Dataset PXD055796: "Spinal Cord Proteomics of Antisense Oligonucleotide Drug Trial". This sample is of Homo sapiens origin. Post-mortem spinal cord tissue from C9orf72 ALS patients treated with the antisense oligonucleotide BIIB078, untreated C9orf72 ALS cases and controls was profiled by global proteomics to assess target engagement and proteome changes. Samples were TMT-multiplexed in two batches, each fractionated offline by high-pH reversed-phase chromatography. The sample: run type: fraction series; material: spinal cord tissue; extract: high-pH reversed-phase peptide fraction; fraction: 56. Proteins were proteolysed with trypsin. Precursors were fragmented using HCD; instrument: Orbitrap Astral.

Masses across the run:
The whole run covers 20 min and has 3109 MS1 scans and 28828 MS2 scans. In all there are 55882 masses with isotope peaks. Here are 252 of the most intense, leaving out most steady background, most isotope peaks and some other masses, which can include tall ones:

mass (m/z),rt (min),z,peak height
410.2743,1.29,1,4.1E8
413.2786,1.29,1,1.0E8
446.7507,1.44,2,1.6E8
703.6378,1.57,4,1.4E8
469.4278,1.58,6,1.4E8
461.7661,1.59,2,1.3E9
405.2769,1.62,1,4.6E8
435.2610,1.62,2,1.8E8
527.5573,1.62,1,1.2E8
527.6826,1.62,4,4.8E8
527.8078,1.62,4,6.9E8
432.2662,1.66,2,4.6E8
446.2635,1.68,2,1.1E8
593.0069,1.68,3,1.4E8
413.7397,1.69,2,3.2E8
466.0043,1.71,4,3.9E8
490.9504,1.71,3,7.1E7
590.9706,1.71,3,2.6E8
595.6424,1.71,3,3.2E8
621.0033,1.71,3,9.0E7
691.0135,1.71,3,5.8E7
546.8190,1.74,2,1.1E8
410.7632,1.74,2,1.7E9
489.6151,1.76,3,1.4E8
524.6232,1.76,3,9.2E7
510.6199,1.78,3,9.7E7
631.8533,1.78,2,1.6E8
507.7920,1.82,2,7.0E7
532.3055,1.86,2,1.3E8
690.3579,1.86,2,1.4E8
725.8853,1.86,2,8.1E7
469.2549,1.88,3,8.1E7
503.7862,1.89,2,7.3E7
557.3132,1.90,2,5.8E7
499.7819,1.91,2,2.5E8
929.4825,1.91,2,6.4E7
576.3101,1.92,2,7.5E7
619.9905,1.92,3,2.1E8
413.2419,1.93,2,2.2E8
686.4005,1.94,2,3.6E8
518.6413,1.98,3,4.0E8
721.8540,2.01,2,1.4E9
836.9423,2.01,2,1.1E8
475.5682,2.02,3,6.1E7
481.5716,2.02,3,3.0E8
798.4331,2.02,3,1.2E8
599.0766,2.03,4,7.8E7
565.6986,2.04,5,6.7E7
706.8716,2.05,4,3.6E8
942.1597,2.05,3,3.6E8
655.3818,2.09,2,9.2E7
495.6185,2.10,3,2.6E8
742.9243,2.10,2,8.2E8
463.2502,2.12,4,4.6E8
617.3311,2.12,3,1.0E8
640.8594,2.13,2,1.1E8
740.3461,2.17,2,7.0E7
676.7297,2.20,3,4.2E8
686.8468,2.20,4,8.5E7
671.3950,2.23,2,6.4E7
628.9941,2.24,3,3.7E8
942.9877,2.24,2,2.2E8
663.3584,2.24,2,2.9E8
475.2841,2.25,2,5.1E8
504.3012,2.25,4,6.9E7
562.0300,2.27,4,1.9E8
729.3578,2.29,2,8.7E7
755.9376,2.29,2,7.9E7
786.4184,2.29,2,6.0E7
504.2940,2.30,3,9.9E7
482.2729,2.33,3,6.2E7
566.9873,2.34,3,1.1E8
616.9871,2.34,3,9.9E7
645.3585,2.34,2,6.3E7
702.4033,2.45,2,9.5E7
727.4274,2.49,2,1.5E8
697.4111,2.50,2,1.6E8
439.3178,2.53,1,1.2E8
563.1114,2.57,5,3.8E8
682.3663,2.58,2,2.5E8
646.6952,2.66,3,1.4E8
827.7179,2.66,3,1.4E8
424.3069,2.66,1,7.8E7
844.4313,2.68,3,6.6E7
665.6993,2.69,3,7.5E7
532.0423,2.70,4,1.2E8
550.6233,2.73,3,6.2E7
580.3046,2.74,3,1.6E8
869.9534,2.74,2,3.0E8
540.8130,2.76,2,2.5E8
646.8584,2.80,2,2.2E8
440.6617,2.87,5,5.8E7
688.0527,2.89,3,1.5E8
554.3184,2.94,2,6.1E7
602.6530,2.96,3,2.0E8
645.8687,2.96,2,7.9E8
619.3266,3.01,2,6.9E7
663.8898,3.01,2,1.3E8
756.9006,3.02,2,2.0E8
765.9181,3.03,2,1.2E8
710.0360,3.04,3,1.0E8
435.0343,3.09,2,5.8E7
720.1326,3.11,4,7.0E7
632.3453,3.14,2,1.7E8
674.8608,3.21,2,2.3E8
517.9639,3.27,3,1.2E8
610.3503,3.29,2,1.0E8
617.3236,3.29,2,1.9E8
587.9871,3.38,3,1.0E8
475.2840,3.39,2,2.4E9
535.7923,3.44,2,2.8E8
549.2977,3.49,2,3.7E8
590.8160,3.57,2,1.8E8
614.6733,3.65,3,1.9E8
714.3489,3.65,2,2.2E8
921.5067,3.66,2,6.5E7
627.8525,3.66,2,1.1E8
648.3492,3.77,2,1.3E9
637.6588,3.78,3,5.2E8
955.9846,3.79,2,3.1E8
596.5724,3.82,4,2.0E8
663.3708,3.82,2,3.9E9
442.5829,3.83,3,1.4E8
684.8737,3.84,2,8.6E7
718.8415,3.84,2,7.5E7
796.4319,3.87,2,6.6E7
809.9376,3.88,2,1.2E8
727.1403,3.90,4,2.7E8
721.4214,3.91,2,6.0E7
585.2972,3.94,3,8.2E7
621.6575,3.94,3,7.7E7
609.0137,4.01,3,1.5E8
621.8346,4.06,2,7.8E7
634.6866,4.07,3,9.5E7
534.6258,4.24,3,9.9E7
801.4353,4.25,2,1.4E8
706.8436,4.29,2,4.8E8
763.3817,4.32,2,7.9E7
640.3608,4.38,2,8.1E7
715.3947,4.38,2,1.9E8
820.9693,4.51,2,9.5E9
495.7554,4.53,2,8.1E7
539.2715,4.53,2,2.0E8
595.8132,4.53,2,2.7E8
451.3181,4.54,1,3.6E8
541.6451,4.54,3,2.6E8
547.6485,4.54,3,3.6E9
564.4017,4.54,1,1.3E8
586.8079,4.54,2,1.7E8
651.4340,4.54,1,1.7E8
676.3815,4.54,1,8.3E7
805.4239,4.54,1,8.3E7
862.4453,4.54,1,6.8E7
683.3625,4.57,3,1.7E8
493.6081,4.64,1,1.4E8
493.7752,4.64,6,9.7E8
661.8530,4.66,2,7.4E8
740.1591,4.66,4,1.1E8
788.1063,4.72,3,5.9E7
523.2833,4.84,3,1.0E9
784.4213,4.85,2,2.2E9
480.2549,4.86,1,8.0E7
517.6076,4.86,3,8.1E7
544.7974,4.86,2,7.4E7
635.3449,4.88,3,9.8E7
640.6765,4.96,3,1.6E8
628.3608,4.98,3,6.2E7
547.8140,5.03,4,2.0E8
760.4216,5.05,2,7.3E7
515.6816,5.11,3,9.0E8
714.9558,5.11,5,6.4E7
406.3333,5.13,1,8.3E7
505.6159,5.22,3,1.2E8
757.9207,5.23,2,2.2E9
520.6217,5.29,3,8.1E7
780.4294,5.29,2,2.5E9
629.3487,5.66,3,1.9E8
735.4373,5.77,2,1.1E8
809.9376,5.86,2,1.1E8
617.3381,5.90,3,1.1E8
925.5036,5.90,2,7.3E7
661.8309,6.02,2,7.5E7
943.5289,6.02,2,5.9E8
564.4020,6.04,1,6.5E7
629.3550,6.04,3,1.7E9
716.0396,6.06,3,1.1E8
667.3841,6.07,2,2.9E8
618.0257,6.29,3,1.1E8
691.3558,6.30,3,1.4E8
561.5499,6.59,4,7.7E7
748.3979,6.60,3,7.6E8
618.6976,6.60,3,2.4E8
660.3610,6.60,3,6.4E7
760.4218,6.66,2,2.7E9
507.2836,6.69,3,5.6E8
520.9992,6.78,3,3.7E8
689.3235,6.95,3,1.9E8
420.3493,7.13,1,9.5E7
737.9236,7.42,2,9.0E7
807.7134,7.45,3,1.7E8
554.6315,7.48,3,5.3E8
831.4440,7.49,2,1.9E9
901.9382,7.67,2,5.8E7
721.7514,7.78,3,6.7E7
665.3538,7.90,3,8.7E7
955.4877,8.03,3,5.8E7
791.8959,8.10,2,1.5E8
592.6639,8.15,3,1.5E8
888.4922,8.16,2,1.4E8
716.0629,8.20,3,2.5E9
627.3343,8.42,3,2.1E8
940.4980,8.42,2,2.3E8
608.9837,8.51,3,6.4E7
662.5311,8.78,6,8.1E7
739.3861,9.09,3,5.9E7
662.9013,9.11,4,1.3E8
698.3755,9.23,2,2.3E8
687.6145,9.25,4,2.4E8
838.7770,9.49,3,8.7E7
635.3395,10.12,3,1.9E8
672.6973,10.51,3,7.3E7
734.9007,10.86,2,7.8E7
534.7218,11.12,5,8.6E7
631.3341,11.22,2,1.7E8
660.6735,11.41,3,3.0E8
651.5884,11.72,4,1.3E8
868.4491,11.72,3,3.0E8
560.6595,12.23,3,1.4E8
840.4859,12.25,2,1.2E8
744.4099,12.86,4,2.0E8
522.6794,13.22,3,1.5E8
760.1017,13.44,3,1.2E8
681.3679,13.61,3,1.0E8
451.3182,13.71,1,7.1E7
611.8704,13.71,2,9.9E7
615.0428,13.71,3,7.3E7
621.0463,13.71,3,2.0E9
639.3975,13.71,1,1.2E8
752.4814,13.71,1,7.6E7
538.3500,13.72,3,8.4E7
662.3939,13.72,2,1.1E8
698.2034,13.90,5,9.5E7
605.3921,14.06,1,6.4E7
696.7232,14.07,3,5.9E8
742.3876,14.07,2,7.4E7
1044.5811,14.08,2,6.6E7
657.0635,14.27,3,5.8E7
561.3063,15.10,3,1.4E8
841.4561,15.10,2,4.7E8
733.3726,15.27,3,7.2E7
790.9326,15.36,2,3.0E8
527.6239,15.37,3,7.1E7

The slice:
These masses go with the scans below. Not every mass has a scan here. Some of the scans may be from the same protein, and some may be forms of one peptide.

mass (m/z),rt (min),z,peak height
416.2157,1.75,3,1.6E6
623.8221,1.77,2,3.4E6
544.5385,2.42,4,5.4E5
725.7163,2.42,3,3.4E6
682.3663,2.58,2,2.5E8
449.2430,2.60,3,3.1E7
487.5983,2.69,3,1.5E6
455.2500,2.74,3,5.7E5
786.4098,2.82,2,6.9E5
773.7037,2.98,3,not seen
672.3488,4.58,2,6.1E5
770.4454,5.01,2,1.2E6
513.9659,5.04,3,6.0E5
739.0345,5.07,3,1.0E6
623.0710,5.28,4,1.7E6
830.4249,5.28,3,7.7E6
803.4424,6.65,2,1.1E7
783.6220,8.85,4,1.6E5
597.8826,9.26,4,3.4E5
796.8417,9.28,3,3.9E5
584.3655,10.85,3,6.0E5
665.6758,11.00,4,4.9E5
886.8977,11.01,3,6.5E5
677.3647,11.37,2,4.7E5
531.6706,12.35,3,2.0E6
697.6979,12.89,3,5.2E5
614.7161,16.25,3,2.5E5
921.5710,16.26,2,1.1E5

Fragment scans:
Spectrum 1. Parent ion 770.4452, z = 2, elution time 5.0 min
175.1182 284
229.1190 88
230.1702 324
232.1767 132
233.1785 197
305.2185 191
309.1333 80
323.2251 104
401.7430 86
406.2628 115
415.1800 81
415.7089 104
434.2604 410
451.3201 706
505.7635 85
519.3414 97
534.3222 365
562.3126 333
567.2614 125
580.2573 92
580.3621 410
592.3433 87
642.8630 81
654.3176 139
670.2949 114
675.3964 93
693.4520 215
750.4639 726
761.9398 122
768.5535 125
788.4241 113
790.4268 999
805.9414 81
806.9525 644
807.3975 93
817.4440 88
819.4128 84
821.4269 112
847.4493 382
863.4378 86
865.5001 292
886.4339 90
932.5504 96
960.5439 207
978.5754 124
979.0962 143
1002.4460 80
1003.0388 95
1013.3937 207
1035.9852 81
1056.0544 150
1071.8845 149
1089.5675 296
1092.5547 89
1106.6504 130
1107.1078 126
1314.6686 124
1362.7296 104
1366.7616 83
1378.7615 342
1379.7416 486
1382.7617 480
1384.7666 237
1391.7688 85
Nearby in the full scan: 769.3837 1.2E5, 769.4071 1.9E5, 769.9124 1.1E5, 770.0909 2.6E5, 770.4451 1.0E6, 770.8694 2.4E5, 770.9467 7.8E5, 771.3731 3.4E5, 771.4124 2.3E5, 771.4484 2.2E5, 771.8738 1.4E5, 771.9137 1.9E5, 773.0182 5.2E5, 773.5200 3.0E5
ID: (tmtpro)-EQLDGLEK(tmtpro), probability 0.99
Matched peaks: 229.1190 -> internal LD, 406.2628 -> a(1), 415.1800 -> internal DGLE, 434.2604 -> b(1), 451.3201 -> y(1), 534.3222 -> a(2), 562.3126 -> b(2), 580.3621 -> y(2), 675.3964 -> b(3), 693.4520 -> y(3), 750.4639 -> y(4), 761.9398 -> p-NH3^2, 790.4268 -> b(4), 847.4493 -> b(5), 865.5001 -> y(5), 960.5439 -> b(6), 978.5754 -> y(6), 1089.5675 -> b(7), 1106.6504 -> y(7)

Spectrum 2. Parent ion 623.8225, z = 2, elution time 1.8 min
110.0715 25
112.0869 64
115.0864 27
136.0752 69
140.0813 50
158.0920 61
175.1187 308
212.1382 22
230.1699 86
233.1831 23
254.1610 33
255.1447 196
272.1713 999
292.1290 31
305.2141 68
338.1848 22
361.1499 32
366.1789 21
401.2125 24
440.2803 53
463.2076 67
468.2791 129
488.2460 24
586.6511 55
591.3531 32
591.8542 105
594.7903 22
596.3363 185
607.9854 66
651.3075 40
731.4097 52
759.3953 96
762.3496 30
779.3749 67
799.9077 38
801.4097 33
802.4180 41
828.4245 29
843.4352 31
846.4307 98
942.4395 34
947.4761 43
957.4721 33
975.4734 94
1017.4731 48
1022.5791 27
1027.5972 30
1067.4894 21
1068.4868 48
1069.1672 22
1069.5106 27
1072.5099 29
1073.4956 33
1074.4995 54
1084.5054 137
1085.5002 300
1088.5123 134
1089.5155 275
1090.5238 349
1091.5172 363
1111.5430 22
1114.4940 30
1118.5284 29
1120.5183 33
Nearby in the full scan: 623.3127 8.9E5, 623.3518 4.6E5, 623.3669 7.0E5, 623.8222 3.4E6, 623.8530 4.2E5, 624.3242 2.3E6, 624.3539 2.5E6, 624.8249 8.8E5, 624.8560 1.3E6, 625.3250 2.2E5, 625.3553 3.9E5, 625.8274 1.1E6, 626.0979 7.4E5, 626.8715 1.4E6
ID: (tmtpro)-YQYSEPR, probability 0.99
Matched peaks: 112.0869 -> imm(R-NH3), 136.0752 -> imm(Y), 158.0920 -> y(1)-NH3, 175.1187 -> y(1), 254.1610 -> y(2)-H2O, 255.1447 -> y(2)-NH3, 272.1713 -> y(2), 292.1290 -> internal QY, 305.2141 -> tag ion, 401.2125 -> y(3), 440.2803 -> a(1), 468.2791 -> b(1), 488.2460 -> y(4), 596.3363 -> b(2), 651.3075 -> y(5), 731.4097 -> a(3), 759.3953 -> b(3), 762.3496 -> y(6)-NH3, 779.3749 -> y(6), 828.4245 -> b(4)-H2O, 846.4307 -> b(4), 947.4761 -> a(5), 957.4721 -> b(5)-H2O, 975.4734 -> b(5)

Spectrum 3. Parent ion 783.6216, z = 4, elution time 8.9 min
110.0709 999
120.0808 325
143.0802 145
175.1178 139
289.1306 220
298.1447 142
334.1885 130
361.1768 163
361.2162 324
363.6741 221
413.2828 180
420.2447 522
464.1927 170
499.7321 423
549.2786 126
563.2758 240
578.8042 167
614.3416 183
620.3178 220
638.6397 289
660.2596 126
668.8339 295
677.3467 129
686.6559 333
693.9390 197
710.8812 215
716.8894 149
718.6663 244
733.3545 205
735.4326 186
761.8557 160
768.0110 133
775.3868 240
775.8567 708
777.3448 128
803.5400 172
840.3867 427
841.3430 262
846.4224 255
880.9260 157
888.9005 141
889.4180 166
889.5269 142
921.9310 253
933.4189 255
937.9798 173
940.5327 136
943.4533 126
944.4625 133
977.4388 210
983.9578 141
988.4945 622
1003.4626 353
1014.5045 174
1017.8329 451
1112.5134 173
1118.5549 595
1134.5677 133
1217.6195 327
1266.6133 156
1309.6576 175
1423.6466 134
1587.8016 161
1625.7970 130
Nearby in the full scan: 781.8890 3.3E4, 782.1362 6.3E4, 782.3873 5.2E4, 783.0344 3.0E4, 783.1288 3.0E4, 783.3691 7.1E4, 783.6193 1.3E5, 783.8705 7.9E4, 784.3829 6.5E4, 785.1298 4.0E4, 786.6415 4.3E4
ID: (tmtpro)-DQEPDVHYDFEPHVSANAWSPVMR with an M+1 precursor, probability 0.98
Matched peaks: 110.0709 -> imm(H), 120.0808 -> imm(F), 175.1178 -> y(1), 289.1306 -> y(2)-NH3, 334.1885 -> internal PHV, 420.2447 -> b(1), 563.2758 -> b(7)^2, 668.8339 -> y(12)-H2O^2, 677.3467 -> b(3), 775.3868 -> y(6), 775.8567 -> b(10)^2, 840.3867 -> b(11)^2, 846.4224 -> y(7), 888.9005 -> b(12)^2, 889.4180 -> b(5), 921.9310 -> y(16)^2, 943.4533 -> y(8)-NH3, 944.4625 -> y(8)-NH3 isotope, 988.4945 -> b(6), 1003.4626 -> y(17)^2, 1112.5134 -> y(19)-H2O^2, 1118.5549 -> y(10), 1217.6195 -> y(11)

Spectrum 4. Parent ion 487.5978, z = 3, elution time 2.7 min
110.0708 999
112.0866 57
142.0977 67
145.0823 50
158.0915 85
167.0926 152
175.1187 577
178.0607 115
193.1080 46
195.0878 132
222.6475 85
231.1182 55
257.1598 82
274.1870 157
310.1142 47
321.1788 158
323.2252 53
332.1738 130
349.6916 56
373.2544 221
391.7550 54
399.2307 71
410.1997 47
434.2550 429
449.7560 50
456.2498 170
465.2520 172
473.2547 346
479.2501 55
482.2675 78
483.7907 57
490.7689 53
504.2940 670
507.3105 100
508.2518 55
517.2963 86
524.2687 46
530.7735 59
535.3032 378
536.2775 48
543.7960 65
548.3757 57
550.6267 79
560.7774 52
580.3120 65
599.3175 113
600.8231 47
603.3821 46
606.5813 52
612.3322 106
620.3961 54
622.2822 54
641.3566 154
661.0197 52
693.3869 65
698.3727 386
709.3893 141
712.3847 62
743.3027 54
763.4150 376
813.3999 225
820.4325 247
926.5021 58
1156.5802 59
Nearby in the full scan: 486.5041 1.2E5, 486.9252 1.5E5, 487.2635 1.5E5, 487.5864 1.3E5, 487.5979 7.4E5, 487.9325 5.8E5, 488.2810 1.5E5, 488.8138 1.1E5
ID: (tmtpro)-ETLDGHMVVR, probability 0.99
Matched peaks: 110.0708 -> imm(H), 112.0866 -> imm(R-NH3), 158.0915 -> y(1)-NH3, 167.0926 -> internal GH-CO, 175.1187 -> y(1), 195.0878 -> internal GH, 257.1598 -> y(2)-NH3, 274.1870 -> y(2), 310.1142 -> internal DGH, 321.1788 -> y(5)^2, 349.6916 -> y(6)^2, 373.2544 -> y(3), 434.2550 -> b(1), 479.2501 -> b(6)^2, 504.2940 -> y(4), 507.3105 -> a(2), 517.2963 -> b(2)-H2O, 535.3032 -> b(2), 620.3961 -> a(3), 641.3566 -> y(5), 698.3727 -> y(6), 763.4150 -> b(4), 813.3999 -> y(7), 820.4325 -> b(5)

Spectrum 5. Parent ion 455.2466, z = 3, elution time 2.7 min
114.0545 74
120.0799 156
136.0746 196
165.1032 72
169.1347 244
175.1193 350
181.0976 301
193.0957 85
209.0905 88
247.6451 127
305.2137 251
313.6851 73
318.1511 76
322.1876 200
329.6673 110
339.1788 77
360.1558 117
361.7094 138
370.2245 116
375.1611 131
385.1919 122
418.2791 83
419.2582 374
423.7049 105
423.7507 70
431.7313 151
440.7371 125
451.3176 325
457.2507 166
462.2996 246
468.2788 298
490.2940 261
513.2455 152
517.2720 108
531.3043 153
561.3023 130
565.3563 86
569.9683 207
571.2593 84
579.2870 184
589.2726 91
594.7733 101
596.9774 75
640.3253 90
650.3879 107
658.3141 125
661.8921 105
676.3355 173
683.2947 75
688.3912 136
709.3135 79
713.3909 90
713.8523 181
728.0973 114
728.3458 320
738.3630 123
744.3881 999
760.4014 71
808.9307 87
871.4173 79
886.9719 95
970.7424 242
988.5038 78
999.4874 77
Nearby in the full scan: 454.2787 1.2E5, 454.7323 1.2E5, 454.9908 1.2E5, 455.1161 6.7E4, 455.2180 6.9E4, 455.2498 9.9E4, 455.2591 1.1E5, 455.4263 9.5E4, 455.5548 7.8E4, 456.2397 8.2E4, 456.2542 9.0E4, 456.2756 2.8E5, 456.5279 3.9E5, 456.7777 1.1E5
ID: (tmtpro)-NAPTPQEFR, probability 0.99
Matched peaks: 120.0799 -> imm(F), 175.1193 -> y(1), 305.2137 -> tag ion, 322.1876 -> y(2), 329.6673 -> y(5)-H2O^2, 419.2582 -> b(1), 462.2996 -> a(2), 490.2940 -> b(2), 579.2870 -> y(4), 676.3355 -> y(5), 688.3912 -> b(4)

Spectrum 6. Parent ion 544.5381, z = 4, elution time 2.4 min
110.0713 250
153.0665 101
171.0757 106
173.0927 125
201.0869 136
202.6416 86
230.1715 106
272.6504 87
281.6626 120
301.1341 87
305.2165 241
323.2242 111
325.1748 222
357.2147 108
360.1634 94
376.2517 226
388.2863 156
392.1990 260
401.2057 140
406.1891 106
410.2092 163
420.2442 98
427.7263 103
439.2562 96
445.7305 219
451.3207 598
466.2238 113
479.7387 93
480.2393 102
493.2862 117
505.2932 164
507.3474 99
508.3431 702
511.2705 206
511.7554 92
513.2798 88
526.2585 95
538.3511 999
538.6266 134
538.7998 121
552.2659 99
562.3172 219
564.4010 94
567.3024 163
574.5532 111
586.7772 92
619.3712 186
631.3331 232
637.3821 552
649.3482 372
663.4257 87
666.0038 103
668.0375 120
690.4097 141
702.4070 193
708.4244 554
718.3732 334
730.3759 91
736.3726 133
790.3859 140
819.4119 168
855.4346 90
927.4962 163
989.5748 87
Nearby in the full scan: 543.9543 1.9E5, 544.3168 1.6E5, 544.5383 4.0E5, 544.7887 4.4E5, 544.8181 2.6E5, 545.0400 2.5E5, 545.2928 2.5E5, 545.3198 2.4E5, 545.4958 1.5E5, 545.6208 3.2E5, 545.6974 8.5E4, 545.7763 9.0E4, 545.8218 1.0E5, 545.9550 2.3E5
ID: (tmtpro)-AEGSSTASSGSQLAEGK(tmtpro), probability 0.99
Matched peaks: 305.2165 -> tag ion, 376.2517 -> b(1), 451.3207 -> y(1), 505.2932 -> b(2), 508.3431 -> y(2), 538.7998 -> y(8)-NH3^2, 562.3172 -> b(3), 619.3712 -> y(3)-H2O, 631.3331 -> b(4)-H2O, 637.3821 -> y(3), 649.3482 -> b(4), 690.4097 -> y(4)-H2O, 708.4244 -> y(4), 718.3732 -> b(5)-H2O, 736.3726 -> b(5), 819.4119 -> b(6)-H2O

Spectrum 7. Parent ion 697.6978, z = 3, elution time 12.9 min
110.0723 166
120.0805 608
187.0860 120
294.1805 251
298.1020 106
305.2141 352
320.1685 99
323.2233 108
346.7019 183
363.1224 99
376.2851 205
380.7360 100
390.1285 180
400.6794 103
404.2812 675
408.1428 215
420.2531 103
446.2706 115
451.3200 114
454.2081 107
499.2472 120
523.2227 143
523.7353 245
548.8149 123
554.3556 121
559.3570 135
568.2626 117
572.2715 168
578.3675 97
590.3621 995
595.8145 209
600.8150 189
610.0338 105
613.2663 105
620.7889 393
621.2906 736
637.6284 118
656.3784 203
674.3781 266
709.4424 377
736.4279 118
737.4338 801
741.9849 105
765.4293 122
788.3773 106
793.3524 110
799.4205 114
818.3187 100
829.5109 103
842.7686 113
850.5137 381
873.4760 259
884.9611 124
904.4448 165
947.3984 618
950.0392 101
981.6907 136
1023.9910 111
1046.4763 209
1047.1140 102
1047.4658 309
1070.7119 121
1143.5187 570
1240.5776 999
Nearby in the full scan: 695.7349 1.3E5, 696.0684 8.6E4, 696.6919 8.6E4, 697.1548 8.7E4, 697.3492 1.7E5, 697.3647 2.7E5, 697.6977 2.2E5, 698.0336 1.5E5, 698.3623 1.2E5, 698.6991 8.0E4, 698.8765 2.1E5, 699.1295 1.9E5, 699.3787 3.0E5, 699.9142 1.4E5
ID: (tmtpro)-VWFLPPVC(cam)MAHC(cam)IR with an M+1 precursor, probability 0.99
Matched peaks: 110.0723 -> imm(H), 120.0805 -> imm(F), 294.1805 -> internal PPV, 305.2141 -> tag ion, 376.2851 -> a(1), 404.2812 -> b(1), 454.2081 -> internal PPVC(cam), 523.7353 -> y(8)^2, 568.2626 -> y(4)-NH3, 572.2715 -> y(9)^2, 590.3621 -> b(2), 620.7889 -> y(10)^2, 621.2906 -> y(10)^2 isotope, 709.4424 -> a(3), 737.4338 -> b(3), 850.5137 -> b(4), 947.3984 -> y(7), 1046.4763 -> y(8), 1143.5187 -> y(9), 1240.5776 -> y(10)

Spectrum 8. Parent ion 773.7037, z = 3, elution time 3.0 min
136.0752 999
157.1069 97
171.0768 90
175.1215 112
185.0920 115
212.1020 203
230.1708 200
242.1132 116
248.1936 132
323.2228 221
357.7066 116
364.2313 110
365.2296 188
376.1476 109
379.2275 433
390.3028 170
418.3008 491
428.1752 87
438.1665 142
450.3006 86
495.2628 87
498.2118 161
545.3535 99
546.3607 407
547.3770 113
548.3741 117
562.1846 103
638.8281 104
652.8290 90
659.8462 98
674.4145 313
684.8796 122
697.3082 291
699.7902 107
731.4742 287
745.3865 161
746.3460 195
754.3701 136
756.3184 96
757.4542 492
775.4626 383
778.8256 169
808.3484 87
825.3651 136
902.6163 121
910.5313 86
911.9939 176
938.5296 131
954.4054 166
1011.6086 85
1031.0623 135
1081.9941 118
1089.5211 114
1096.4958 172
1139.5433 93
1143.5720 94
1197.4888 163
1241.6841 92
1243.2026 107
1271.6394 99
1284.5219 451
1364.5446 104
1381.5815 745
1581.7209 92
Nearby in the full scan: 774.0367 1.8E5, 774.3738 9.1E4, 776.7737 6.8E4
ID: (tmtpro)-IQQTYPSGGEEQAQYC(cam)R, probability 0.99
Matched peaks: 136.0752 -> imm(Y), 157.1069 -> y(1)-H2O, 175.1215 -> y(1), 185.0920 -> internal PS, 242.1132 -> internal PSG, 390.3028 -> a(1), 418.3008 -> b(1), 428.1752 -> internal PSGGE, 498.2118 -> y(3), 546.3607 -> b(2), 674.4145 -> b(3), 697.3082 -> y(5), 757.4542 -> b(4)-H2O, 775.4626 -> b(4), 808.3484 -> y(6)-NH3, 825.3651 -> y(6), 910.5313 -> a(5), 938.5296 -> b(5), 954.4054 -> y(7), 1197.4888 -> y(10), 1284.5219 -> y(11), 1364.5446 -> y(12)-NH3, 1381.5815 -> y(12)

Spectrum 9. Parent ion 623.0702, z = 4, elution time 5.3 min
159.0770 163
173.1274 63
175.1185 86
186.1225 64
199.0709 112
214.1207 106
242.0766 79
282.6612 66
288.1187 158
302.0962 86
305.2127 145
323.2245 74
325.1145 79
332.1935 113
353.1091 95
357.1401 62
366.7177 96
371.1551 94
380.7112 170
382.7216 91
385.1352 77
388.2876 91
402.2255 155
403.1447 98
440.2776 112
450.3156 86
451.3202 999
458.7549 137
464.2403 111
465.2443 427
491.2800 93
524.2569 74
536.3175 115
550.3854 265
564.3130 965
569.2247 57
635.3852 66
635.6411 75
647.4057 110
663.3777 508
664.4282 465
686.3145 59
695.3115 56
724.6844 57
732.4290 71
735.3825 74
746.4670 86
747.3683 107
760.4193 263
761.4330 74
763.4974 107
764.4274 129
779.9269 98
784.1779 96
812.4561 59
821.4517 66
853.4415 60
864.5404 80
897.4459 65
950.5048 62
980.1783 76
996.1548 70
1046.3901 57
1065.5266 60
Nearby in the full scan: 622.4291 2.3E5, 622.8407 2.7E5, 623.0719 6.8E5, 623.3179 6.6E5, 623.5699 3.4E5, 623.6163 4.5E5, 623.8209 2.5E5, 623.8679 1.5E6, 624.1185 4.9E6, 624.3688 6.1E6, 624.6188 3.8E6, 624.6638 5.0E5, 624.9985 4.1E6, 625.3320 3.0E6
ID: (tmtpro)-C(cam)VVTGEDGSESEATVNVK(tmtpro), probability 0.99
Matched peaks: 159.0770 -> internal TG, 288.1187 -> internal TGE, 302.0962 -> internal GED, 305.2127 -> tag ion, 403.1447 -> internal TGED, 451.3202 -> y(1), 465.2443 -> b(1), 536.3175 -> a(2), 550.3854 -> y(2), 564.3130 -> b(2), 635.3852 -> a(3), 647.4057 -> y(3)-NH3, 663.3777 -> b(3), 664.4282 -> y(3), 746.4670 -> y(4)-NH3, 763.4974 -> y(4), 764.4274 -> b(4), 821.4517 -> b(5), 864.5404 -> y(5), 950.5048 -> b(6), 1065.5266 -> b(7)

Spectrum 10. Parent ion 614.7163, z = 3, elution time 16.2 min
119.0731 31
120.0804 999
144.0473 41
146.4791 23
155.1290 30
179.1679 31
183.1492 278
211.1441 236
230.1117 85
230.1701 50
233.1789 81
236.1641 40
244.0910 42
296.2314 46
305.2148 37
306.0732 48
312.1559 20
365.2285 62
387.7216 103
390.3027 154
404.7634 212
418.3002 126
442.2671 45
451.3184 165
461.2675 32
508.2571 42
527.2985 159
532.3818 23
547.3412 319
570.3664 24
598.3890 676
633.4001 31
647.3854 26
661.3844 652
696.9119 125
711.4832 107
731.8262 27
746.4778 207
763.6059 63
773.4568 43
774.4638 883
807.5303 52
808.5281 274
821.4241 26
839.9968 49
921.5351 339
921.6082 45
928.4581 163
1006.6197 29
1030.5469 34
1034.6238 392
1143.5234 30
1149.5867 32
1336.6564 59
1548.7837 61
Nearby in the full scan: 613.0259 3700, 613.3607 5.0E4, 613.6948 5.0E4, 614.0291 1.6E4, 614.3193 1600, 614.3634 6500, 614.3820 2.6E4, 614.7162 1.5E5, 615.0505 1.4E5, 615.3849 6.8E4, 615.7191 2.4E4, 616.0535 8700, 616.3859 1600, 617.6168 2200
ID: (tmtpro)-LENIFLPLFK(tmtpro), probability 0.99
Matched peaks: 120.0804 -> imm(F), 183.1492 -> internal LP-CO, 211.1441 -> internal LP, 244.0910 -> internal EN, 305.2148 -> tag ion, 390.3027 -> a(1), 404.7634 -> y(4)^2, 418.3002 -> b(1), 451.3184 -> y(1), 547.3412 -> b(2), 598.3890 -> y(2), 633.4001 -> a(3), 661.3844 -> b(3), 711.4832 -> y(3), 746.4778 -> a(4), 774.4638 -> b(4), 808.5281 -> y(4), 921.5351 -> b(5), 921.6082 -> y(5), 1006.6197 -> a(6), 1034.6238 -> b(6)

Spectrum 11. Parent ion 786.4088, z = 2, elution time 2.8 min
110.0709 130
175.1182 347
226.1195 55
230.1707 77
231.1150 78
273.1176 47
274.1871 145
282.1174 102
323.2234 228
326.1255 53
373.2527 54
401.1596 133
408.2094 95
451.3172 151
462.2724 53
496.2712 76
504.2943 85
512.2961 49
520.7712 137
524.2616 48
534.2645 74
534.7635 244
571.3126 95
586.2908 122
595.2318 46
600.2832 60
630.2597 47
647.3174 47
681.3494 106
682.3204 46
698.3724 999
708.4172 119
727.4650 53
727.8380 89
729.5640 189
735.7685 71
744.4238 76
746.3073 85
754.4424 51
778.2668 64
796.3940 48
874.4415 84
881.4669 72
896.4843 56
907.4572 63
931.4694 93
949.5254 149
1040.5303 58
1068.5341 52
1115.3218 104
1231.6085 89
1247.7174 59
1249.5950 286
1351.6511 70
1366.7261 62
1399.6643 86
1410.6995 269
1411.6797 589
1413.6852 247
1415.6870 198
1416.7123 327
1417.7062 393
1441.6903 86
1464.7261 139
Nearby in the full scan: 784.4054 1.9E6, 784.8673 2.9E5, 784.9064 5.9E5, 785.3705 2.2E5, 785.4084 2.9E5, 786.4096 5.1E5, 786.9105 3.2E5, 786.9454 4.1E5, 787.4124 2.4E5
Against scan 4, this peptide measures about 111.03 Da heavier. Shared peaks include scan 4's y(1), y(2), y(3), y(4) and y(6). Moved by the same mass, divided by the ion's charge: that scan's b(4) to 874.4415 (b(5) here), b(5) to 931.4694 (b(6) here), b(6)^2 to 534.7635 (b(7)^2 here).
ID: (tmtpro)-Q(-nh3)ETLDGHMVVR, probability 0.55
Matched peaks: 110.0709 -> imm(H), 175.1182 -> y(1), 274.1871 -> y(2), 326.1255 -> internal GHM, 373.2527 -> y(3), 504.2943 -> y(4), 534.7635 -> b(7)^2, 600.2832 -> b(8)^2, 681.3494 -> y(6)-NH3, 698.3724 -> y(6), 874.4415 -> b(5), 931.4694 -> b(6), 1040.5303 -> a(7), 1068.5341 -> b(7)

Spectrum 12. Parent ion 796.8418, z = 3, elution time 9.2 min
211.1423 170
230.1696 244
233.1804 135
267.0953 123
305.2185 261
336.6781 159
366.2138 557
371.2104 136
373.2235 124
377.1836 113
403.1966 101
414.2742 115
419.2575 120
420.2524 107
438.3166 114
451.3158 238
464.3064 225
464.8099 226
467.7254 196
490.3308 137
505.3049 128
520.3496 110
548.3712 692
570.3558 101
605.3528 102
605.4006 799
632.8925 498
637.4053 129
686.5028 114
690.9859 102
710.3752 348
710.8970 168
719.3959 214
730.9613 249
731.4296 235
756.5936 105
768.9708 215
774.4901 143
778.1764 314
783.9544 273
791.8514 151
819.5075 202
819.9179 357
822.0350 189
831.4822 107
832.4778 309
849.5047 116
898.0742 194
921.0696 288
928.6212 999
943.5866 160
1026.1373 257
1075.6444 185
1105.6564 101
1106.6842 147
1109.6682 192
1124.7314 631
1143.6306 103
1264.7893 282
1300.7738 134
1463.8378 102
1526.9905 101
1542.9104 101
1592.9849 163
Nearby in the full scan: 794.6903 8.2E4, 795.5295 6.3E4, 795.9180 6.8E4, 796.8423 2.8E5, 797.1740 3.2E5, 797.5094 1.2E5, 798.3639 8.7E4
ID: (tmtpro)-NVSNLK(tmtpro)PVPLIGPK(tmtpro), probability 0.99
Matched peaks: 211.1423 -> internal PL, 419.2575 -> b(1), 451.3158 -> y(1), 464.8099 -> y(6)^2, 490.3308 -> a(2), 520.3496 -> internal PVPLI, 548.3712 -> y(2), 605.3528 -> b(3), 605.4006 -> y(3), 632.8925 -> b(6)^2, 719.3959 -> b(4), 730.9613 -> b(8)^2, 832.4778 -> b(5), 921.0696 -> b(12)^2, 928.6212 -> y(6), 1124.7314 -> y(8), 1264.7893 -> b(6)

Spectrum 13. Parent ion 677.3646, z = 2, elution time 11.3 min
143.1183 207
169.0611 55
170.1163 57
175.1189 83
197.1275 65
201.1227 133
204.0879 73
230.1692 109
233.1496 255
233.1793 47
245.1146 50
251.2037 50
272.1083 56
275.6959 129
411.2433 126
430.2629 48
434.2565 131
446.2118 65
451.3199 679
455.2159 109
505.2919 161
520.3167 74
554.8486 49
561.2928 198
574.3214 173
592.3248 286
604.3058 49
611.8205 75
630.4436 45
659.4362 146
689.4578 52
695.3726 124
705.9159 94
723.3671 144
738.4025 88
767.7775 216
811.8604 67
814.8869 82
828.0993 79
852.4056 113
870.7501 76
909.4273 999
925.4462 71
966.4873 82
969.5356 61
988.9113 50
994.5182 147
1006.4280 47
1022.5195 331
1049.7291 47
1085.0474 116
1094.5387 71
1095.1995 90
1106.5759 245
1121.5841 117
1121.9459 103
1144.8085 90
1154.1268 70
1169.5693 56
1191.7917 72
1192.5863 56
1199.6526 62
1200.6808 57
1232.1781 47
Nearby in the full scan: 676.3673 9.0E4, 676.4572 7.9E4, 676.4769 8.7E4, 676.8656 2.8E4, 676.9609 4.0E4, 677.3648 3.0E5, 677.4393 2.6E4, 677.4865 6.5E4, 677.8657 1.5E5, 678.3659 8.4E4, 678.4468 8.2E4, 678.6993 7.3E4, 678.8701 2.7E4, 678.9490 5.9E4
ID: (tmtpro)-EASMEGIVTI, probability 0.99
Matched peaks: 233.1496 -> y(2), 434.2565 -> b(1), 505.2919 -> b(2), 574.3214 -> b(3)-H2O, 592.3248 -> b(3), 695.3726 -> a(4), 723.3671 -> b(4), 852.4056 -> b(5), 909.4273 -> b(6), 994.5182 -> a(7), 1022.5195 -> b(7), 1121.5841 -> b(8)

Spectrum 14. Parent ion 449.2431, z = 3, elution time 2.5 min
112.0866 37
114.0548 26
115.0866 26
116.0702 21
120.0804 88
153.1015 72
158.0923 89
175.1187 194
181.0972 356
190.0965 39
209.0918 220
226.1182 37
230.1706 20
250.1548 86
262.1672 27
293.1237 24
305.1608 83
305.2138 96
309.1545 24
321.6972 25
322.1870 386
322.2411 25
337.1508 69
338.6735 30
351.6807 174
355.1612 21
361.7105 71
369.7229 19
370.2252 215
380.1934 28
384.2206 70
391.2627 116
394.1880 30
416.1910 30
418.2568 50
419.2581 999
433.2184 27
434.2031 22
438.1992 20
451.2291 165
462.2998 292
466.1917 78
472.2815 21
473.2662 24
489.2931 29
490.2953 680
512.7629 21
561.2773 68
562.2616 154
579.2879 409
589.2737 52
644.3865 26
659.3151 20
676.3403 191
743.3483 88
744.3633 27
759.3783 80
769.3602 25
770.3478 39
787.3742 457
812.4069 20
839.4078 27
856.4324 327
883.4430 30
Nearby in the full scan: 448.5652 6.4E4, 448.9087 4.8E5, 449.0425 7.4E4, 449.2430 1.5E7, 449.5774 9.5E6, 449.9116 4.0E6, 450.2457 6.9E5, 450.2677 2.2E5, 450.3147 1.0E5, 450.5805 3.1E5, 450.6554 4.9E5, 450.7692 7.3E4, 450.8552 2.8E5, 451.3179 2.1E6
Against scan 5, this peptide measures about 18.01 Da lighter. Shared peaks include scan 5's b(1), b(2), y(1), y(2), y(4) and y(5).
ID: (tmtpro)-NAPT(-h2o)PQEFR, probability 0.90
Matched peaks: 112.0866 -> imm(R-NH3), 120.0804 -> imm(F), 153.1015 -> internal PT(-h2o)-CO, 158.0923 -> y(1)-NH3, 175.1187 -> y(1), 181.0972 -> internal PT(-h2o), 226.1182 -> y(3)^2, 305.1608 -> y(2)-NH3, 305.2138 -> tag ion, 309.1545 -> internal T(-h2o)PQ, 322.1870 -> y(2), 337.1508 -> internal PQE-H2O, 338.6735 -> y(5)^2, 355.1612 -> internal PQE, 380.1934 -> y(6)^2, 391.2627 -> a(1), 419.2581 -> b(1), 433.2184 -> y(3)-H2O, 434.2031 -> y(3)-NH3, 438.1992 -> internal T(-h2o)PQE, 451.2291 -> y(3), 462.2998 -> a(2), 472.2815 -> b(2)-H2O, 473.2662 -> b(2)-NH3, 490.2953 -> b(2), 561.2773 -> y(4)-H2O, 562.2616 -> y(4)-NH3, 579.2879 -> y(4), 659.3151 -> y(5)-NH3, 676.3403 -> y(5), 759.3783 -> y(6), 839.4078 -> y(7)-NH3, 856.4324 -> y(7)

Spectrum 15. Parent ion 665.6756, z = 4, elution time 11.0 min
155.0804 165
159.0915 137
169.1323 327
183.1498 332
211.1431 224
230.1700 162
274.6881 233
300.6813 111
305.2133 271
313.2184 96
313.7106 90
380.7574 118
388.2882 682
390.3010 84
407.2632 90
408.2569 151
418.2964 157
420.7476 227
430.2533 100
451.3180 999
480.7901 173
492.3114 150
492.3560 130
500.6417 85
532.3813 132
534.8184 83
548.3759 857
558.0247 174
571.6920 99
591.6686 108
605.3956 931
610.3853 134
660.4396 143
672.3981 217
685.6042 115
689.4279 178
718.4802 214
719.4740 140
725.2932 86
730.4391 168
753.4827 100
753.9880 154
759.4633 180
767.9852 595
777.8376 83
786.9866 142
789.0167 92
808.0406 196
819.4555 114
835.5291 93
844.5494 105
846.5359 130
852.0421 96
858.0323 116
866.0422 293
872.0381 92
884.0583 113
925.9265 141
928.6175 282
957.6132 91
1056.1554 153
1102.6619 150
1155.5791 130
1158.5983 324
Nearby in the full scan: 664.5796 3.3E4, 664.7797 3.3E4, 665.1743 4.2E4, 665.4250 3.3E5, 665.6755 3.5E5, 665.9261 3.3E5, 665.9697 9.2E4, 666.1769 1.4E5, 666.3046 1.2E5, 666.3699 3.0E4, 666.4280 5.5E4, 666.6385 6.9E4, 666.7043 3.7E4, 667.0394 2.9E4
ID: (tmtpro)-LRN(deam)VSNLK(tmtpro)PVPLIGPK(tmtpro) with an M+1 precursor, probability 0.50
Matched peaks: 155.0804 -> internal GP, 183.1498 -> internal PL-CO, 211.1431 -> internal PL, 274.6881 -> y(2)^2, 305.2133 -> tag ion, 390.3010 -> a(1), 407.2632 -> internal PVPL, 418.2964 -> b(1), 451.3180 -> y(1), 548.3759 -> y(2), 605.3956 -> y(3), 660.4396 -> internal NLK(tmtpro), 672.3981 -> b(3)-NH3, 689.4279 -> b(3), 718.4802 -> y(4), 759.4633 -> b(8)-NH3^2, 767.9852 -> b(8)^2, 866.0422 -> b(10)^2, 884.0583 -> y(11)-NH3^2, 928.6175 -> y(6), 1056.1554 -> b(14)^2, 1102.6619 -> b(7)

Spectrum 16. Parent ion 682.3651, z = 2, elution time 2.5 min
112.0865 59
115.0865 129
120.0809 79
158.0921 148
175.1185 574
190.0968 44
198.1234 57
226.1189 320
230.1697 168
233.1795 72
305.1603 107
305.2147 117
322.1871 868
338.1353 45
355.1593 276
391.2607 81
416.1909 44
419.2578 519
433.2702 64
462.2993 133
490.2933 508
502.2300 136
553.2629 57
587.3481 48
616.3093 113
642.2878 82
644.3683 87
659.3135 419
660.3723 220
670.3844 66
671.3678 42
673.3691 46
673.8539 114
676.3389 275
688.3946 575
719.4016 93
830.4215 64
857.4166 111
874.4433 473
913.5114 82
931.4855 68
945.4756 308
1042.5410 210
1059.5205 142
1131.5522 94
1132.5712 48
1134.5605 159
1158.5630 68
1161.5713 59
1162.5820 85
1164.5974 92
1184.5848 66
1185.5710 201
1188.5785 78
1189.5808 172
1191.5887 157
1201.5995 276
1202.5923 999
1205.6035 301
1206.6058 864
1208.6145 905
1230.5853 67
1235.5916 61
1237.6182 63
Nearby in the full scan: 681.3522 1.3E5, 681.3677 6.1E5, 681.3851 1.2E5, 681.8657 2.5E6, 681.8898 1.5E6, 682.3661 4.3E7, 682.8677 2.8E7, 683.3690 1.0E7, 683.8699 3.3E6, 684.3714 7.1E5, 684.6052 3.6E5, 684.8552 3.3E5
Same neutral mass as scan 5, at another charge and at about the same time. The peaks in common include that scan's b(1), b(2), b(4), y(1), y(2) and y(5).
ID: (tmtpro)-NAPTPQEFR, probability 0.99
Matched peaks: 112.0865 -> imm(R-NH3), 120.0809 -> imm(F), 158.0921 -> y(1)-NH3, 175.1185 -> y(1), 198.1234 -> internal PQ-CO, 226.1189 -> internal PQ, 305.1603 -> y(2)-NH3, 305.2147 -> tag ion, 322.1871 -> y(2), 355.1593 -> internal PQE, 391.2607 -> a(1), 419.2578 -> b(1), 462.2993 -> a(2), 490.2933 -> b(2), 502.2300 -> internal PQEF, 553.2629 -> internal PTPQE, 587.3481 -> b(3), 659.3135 -> y(5)-NH3, 670.3844 -> b(4)-H2O, 671.3678 -> b(4)-NH3, 673.3691 -> p-H2O^2, 673.8539 -> p-NH3^2, 676.3389 -> y(5), 688.3946 -> b(4), 857.4166 -> y(7)-NH3, 874.4433 -> y(7), 913.5114 -> b(6), 945.4756 -> y(8), 1042.5410 -> b(7)

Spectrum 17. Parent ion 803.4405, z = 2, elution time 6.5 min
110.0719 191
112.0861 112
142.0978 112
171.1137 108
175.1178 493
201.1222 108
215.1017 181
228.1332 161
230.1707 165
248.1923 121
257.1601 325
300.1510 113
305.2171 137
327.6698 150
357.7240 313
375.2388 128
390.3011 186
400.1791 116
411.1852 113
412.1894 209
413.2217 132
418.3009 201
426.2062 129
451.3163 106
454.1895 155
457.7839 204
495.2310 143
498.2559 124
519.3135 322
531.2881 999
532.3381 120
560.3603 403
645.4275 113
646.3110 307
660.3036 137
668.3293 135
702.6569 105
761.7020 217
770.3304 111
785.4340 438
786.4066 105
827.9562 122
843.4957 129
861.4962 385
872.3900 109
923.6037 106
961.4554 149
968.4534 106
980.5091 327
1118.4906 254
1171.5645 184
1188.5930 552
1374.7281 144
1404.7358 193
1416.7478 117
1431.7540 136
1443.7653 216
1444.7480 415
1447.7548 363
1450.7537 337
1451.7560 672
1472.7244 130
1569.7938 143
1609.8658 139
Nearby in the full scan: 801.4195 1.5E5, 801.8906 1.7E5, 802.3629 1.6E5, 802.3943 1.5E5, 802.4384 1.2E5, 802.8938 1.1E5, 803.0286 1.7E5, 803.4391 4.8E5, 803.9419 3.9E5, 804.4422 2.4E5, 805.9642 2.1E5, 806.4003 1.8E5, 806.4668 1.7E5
ID: (tmtpro)-LNISEVDEQVR, probability 0.99
Matched peaks: 112.0861 -> imm(R-NH3), 175.1178 -> y(1), 257.1601 -> y(2)-NH3, 390.3011 -> a(1), 418.3009 -> b(1), 531.2881 -> y(4), 532.3381 -> b(2), 645.4275 -> b(3), 646.3110 -> y(5), 843.4957 -> b(5)-H2O, 861.4962 -> b(5), 961.4554 -> y(8), 1171.5645 -> y(10)-NH3, 1188.5930 -> y(10), 1431.7540 -> b(10)

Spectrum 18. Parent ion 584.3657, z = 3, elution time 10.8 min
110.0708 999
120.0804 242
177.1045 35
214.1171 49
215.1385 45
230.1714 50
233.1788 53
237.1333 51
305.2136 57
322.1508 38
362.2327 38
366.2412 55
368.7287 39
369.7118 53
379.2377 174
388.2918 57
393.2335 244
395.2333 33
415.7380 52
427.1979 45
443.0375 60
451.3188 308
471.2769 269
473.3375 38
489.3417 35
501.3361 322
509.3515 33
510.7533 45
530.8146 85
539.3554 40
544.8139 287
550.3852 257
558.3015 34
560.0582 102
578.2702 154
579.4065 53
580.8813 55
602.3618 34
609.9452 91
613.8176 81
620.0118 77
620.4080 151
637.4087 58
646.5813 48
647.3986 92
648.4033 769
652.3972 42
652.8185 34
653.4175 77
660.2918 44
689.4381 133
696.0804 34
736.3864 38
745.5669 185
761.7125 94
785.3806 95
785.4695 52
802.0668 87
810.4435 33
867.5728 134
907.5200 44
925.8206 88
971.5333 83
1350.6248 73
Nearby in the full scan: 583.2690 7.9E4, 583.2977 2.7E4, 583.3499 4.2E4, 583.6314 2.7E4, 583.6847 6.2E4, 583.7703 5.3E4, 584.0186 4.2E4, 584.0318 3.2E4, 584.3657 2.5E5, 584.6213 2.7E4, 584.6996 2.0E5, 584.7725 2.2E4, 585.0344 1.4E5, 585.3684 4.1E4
ID: (tmtpro)-PVFHVGFLVK(tmtpro), probability 0.99
Matched peaks: 110.0708 -> imm(H), 120.0804 -> imm(F), 237.1333 -> internal HV, 305.2136 -> tag ion, 393.2335 -> b(4)^2, 451.3188 -> y(1), 471.2769 -> b(6)^2, 473.3375 -> a(2), 501.3361 -> b(2), 544.8139 -> b(7)^2, 550.3852 -> y(2), 620.4080 -> a(3), 648.4033 -> b(3), 785.4695 -> b(4), 867.5728 -> y(5)

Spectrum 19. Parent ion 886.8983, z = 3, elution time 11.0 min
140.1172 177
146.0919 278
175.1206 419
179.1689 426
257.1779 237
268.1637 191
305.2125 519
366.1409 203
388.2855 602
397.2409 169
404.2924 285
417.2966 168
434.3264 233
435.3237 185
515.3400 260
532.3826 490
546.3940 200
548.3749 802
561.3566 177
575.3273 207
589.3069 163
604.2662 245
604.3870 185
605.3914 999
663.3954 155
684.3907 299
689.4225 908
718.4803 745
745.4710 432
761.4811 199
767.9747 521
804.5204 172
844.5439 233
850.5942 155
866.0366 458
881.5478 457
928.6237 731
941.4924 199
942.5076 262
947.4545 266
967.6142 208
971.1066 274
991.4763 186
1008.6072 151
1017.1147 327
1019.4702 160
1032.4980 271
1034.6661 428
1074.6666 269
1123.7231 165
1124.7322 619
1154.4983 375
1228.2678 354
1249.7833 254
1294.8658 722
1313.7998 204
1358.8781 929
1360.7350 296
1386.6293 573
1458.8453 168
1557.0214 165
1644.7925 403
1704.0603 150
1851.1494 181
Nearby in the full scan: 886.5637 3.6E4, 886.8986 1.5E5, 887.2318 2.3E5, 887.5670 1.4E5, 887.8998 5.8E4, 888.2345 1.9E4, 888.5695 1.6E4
Compared with scan 12, the neutral mass is about 270.17 Da heavier. Shared peaks include that scan's y(2), y(3), y(6) and y(8). Moved by the same mass, divided by the ion's charge: scan 12's b(1) to 689.4225 (b(3) here), b(6)^2 to 767.9747 (b(8)^2 here), b(8)^2 to 866.0366 (b(10)^2 here).
ID: (tmtpro)-LRN(deam)VSNLK(tmtpro)PVPLIGPK(tmtpro), probability 0.80
Matched peaks: 268.1637 -> internal IGP, 305.2125 -> tag ion, 546.3940 -> a(2), 548.3749 -> y(2), 605.3914 -> y(3), 689.4225 -> b(3), 718.4803 -> y(4), 767.9747 -> b(8)^2, 866.0366 -> b(10)^2, 928.6237 -> y(6), 971.1066 -> b(12)^2, 1124.7322 -> y(8), 1557.0214 -> y(9)

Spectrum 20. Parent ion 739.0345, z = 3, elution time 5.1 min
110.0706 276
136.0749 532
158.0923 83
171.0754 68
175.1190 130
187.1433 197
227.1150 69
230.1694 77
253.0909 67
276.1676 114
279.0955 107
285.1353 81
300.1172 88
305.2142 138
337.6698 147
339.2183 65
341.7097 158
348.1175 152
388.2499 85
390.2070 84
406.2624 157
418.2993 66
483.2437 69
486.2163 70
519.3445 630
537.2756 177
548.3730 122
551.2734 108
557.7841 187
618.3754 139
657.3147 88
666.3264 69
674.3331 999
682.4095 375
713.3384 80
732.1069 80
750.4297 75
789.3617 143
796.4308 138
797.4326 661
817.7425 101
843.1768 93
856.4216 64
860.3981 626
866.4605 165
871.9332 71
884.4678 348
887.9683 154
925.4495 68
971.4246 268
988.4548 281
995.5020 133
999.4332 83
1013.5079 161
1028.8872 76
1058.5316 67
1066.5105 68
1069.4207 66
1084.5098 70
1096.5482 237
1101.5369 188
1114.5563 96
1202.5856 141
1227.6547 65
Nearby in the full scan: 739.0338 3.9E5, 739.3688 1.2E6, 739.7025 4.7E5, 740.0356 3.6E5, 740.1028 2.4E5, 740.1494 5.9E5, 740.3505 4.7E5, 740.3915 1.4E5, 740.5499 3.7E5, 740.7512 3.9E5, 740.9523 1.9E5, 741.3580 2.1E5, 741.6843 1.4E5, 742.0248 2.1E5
ID: (tmtpro)-TIYDSETLQADHFNTR, probability 0.99
Matched peaks: 110.0706 -> imm(H), 136.0749 -> imm(Y), 158.0923 -> y(1)-NH3, 175.1190 -> y(1), 253.0909 -> internal DH, 276.1676 -> y(2), 279.0955 -> internal YD, 285.1353 -> internal HF, 305.2142 -> tag ion, 337.6698 -> y(5)^2, 390.2070 -> y(3), 406.2624 -> b(1), 486.2163 -> y(8)-NH3^2, 519.3445 -> b(2), 537.2756 -> y(4), 551.2734 -> y(9)^2, 657.3147 -> y(5)-NH3, 666.3264 -> y(11)^2, 674.3331 -> y(5), 682.4095 -> b(3), 789.3617 -> y(6), 797.4326 -> b(4), 860.3981 -> y(7), 866.4605 -> b(5)-H2O, 884.4678 -> b(5), 971.4246 -> y(8)-NH3, 988.4548 -> y(8), 995.5020 -> b(6)-H2O, 1013.5079 -> b(6), 1084.5098 -> y(9)-NH3, 1096.5482 -> b(7)-H2O, 1101.5369 -> y(9), 1114.5563 -> b(7), 1202.5856 -> y(10), 1227.6547 -> b(8)

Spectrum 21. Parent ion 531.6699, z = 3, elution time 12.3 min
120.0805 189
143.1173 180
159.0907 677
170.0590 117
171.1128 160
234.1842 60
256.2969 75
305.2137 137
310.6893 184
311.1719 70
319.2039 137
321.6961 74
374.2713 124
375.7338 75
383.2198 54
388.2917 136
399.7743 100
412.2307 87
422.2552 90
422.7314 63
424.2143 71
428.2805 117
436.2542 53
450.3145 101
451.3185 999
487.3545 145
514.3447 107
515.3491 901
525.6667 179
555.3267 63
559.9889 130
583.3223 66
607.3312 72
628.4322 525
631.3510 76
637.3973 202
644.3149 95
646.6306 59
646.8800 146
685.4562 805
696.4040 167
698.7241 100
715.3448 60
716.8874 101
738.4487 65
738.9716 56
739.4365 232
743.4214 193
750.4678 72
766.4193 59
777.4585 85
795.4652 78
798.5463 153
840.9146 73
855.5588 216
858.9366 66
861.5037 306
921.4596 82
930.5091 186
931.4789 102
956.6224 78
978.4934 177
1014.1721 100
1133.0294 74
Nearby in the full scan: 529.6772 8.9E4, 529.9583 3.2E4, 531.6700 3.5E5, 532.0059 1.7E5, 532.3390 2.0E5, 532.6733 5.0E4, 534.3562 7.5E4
ID: (tmtpro)-PLIGLGTWK(tmtpro), probability 0.50; else (tmtpro)-PILGLGTWK(tmtpro), probability 0.50
Mass alone cannot separate the I and L versions.
Matched peaks, taking the likeliest candidate: 143.1173 -> internal IG-CO, 159.0907 -> imm(W), 171.1128 -> internal IG, 305.2137 -> tag ion, 310.6893 -> y(2)-NH3^2, 319.2039 -> y(2)^2, 374.2713 -> a(1), 451.3185 -> y(1), 487.3545 -> a(2), 515.3491 -> b(2), 525.6667 -> p-H2O^3, 628.4322 -> b(3), 637.3973 -> y(2), 685.4562 -> b(4), 738.4487 -> y(3), 777.4585 -> y(4)-H2O, 795.4652 -> y(4), 798.5463 -> b(5), 855.5588 -> b(6)

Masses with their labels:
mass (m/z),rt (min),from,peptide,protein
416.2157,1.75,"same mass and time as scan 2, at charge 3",(tmtpro)-YQYSEPR,AMPD3
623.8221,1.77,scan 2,(tmtpro)-YQYSEPR,AMPD3
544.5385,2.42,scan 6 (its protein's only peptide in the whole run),(tmtpro)-AEGSSTASSGSQLAEGK(tmtpro),FAM120A (rests on one peptide)
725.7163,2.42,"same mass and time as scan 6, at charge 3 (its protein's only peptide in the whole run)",(tmtpro)-AEGSSTASSGSQLAEGK(tmtpro),FAM120A (rests on one peptide)
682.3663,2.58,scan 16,(tmtpro)-NAPTPQEFR,NCAM1
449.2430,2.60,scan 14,(tmtpro)-NAPT(-h2o)PQEFR,NCAM1
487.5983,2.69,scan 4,(tmtpro)-ETLDGHMVVR,NCAM1
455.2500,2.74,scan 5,(tmtpro)-NAPTPQEFR,NCAM1
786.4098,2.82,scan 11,(tmtpro)-Q(-nh3)ETLDGHMVVR (uncertain),"NCAM1, if the peptide is right"
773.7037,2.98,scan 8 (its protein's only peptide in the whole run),(tmtpro)-IQQTYPSGGEEQAQYC(cam)R,PDCD6IP (rests on one peptide)
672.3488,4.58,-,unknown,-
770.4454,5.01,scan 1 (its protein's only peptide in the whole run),(tmtpro)-EQLDGLEK(tmtpro),CCDC51 (rests on one peptide)
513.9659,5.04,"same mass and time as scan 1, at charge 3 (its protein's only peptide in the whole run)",(tmtpro)-EQLDGLEK(tmtpro),CCDC51 (rests on one peptide)
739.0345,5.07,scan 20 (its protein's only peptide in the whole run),(tmtpro)-TIYDSETLQADHFNTR,DIP2B (rests on one peptide)
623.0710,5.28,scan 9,(tmtpro)-C(cam)VVTGEDGSESEATVNVK(tmtpro),NCAM1
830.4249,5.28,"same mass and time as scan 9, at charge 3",(tmtpro)-C(cam)VVTGEDGSESEATVNVK(tmtpro),NCAM1
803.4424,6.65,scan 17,(tmtpro)-LNISEVDEQVR,AMPD3
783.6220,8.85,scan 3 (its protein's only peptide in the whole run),(tmtpro)-DQEPDVHYDFEPHVSANAWSPVMR with an M+1 precursor,ARHGAP45 (rests on one peptide)
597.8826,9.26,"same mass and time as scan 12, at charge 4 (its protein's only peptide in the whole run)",(tmtpro)-NVSNLK(tmtpro)PVPLIGPK(tmtpro),SCCPDH (rests on one peptide)
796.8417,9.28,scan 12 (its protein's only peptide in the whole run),(tmtpro)-NVSNLK(tmtpro)PVPLIGPK(tmtpro),SCCPDH (rests on one peptide)
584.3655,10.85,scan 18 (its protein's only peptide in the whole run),(tmtpro)-PVFHVGFLVK(tmtpro),POLR2A (rests on one peptide)
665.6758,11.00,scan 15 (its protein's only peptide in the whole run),(tmtpro)-LRN(deam)VSNLK(tmtpro)PVPLIGPK(tmtpro) with an M+1 precursor (only a guess),"SCCPDH, if the peptide is right (rests on one peptide)"
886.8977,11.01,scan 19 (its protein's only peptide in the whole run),(tmtpro)-LRN(deam)VSNLK(tmtpro)PVPLIGPK(tmtpro) (uncertain),"SCCPDH, if the peptide is right (rests on one peptide)"
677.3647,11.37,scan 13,(tmtpro)-EASMEGIVTI,NCAM1
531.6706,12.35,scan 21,(tmtpro)-PLIGLGTWK(tmtpro) (I or L uncertain),AKR1B1 (or a close relative)
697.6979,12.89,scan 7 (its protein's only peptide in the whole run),(tmtpro)-VWFLPPVC(cam)MAHC(cam)IR with an M+1 precursor,FAM120A (rests on one peptide)
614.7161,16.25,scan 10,(tmtpro)-LENIFLPLFK(tmtpro),AMPD3
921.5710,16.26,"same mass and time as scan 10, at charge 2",(tmtpro)-LENIFLPLFK(tmtpro),AMPD3

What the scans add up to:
- Scans 2, 10 and 17: 3 peptides of AMP deaminase 3 (AMPD3, Q01432). These scans cover residues 8-18, 433-439 and 493-502 of its 767 residues.
- Scans 4, 5, 9, 13, 14 and 16: 4 peptides of Neural cell adhesion molecule 1 (NCAM1, P13591). These scans cover residues 96-113, 122-130, 363-372 and 564-573 of its 858 residues. Scan 11 may belong here too.
- Scans 6 and 7: 2 peptides of Constitutive coactivator of PPAR-gamma-like protein 1 (FAM120A, Q9NZB2). These scans cover residues 136-149 and 503-519 of its 1118 residues.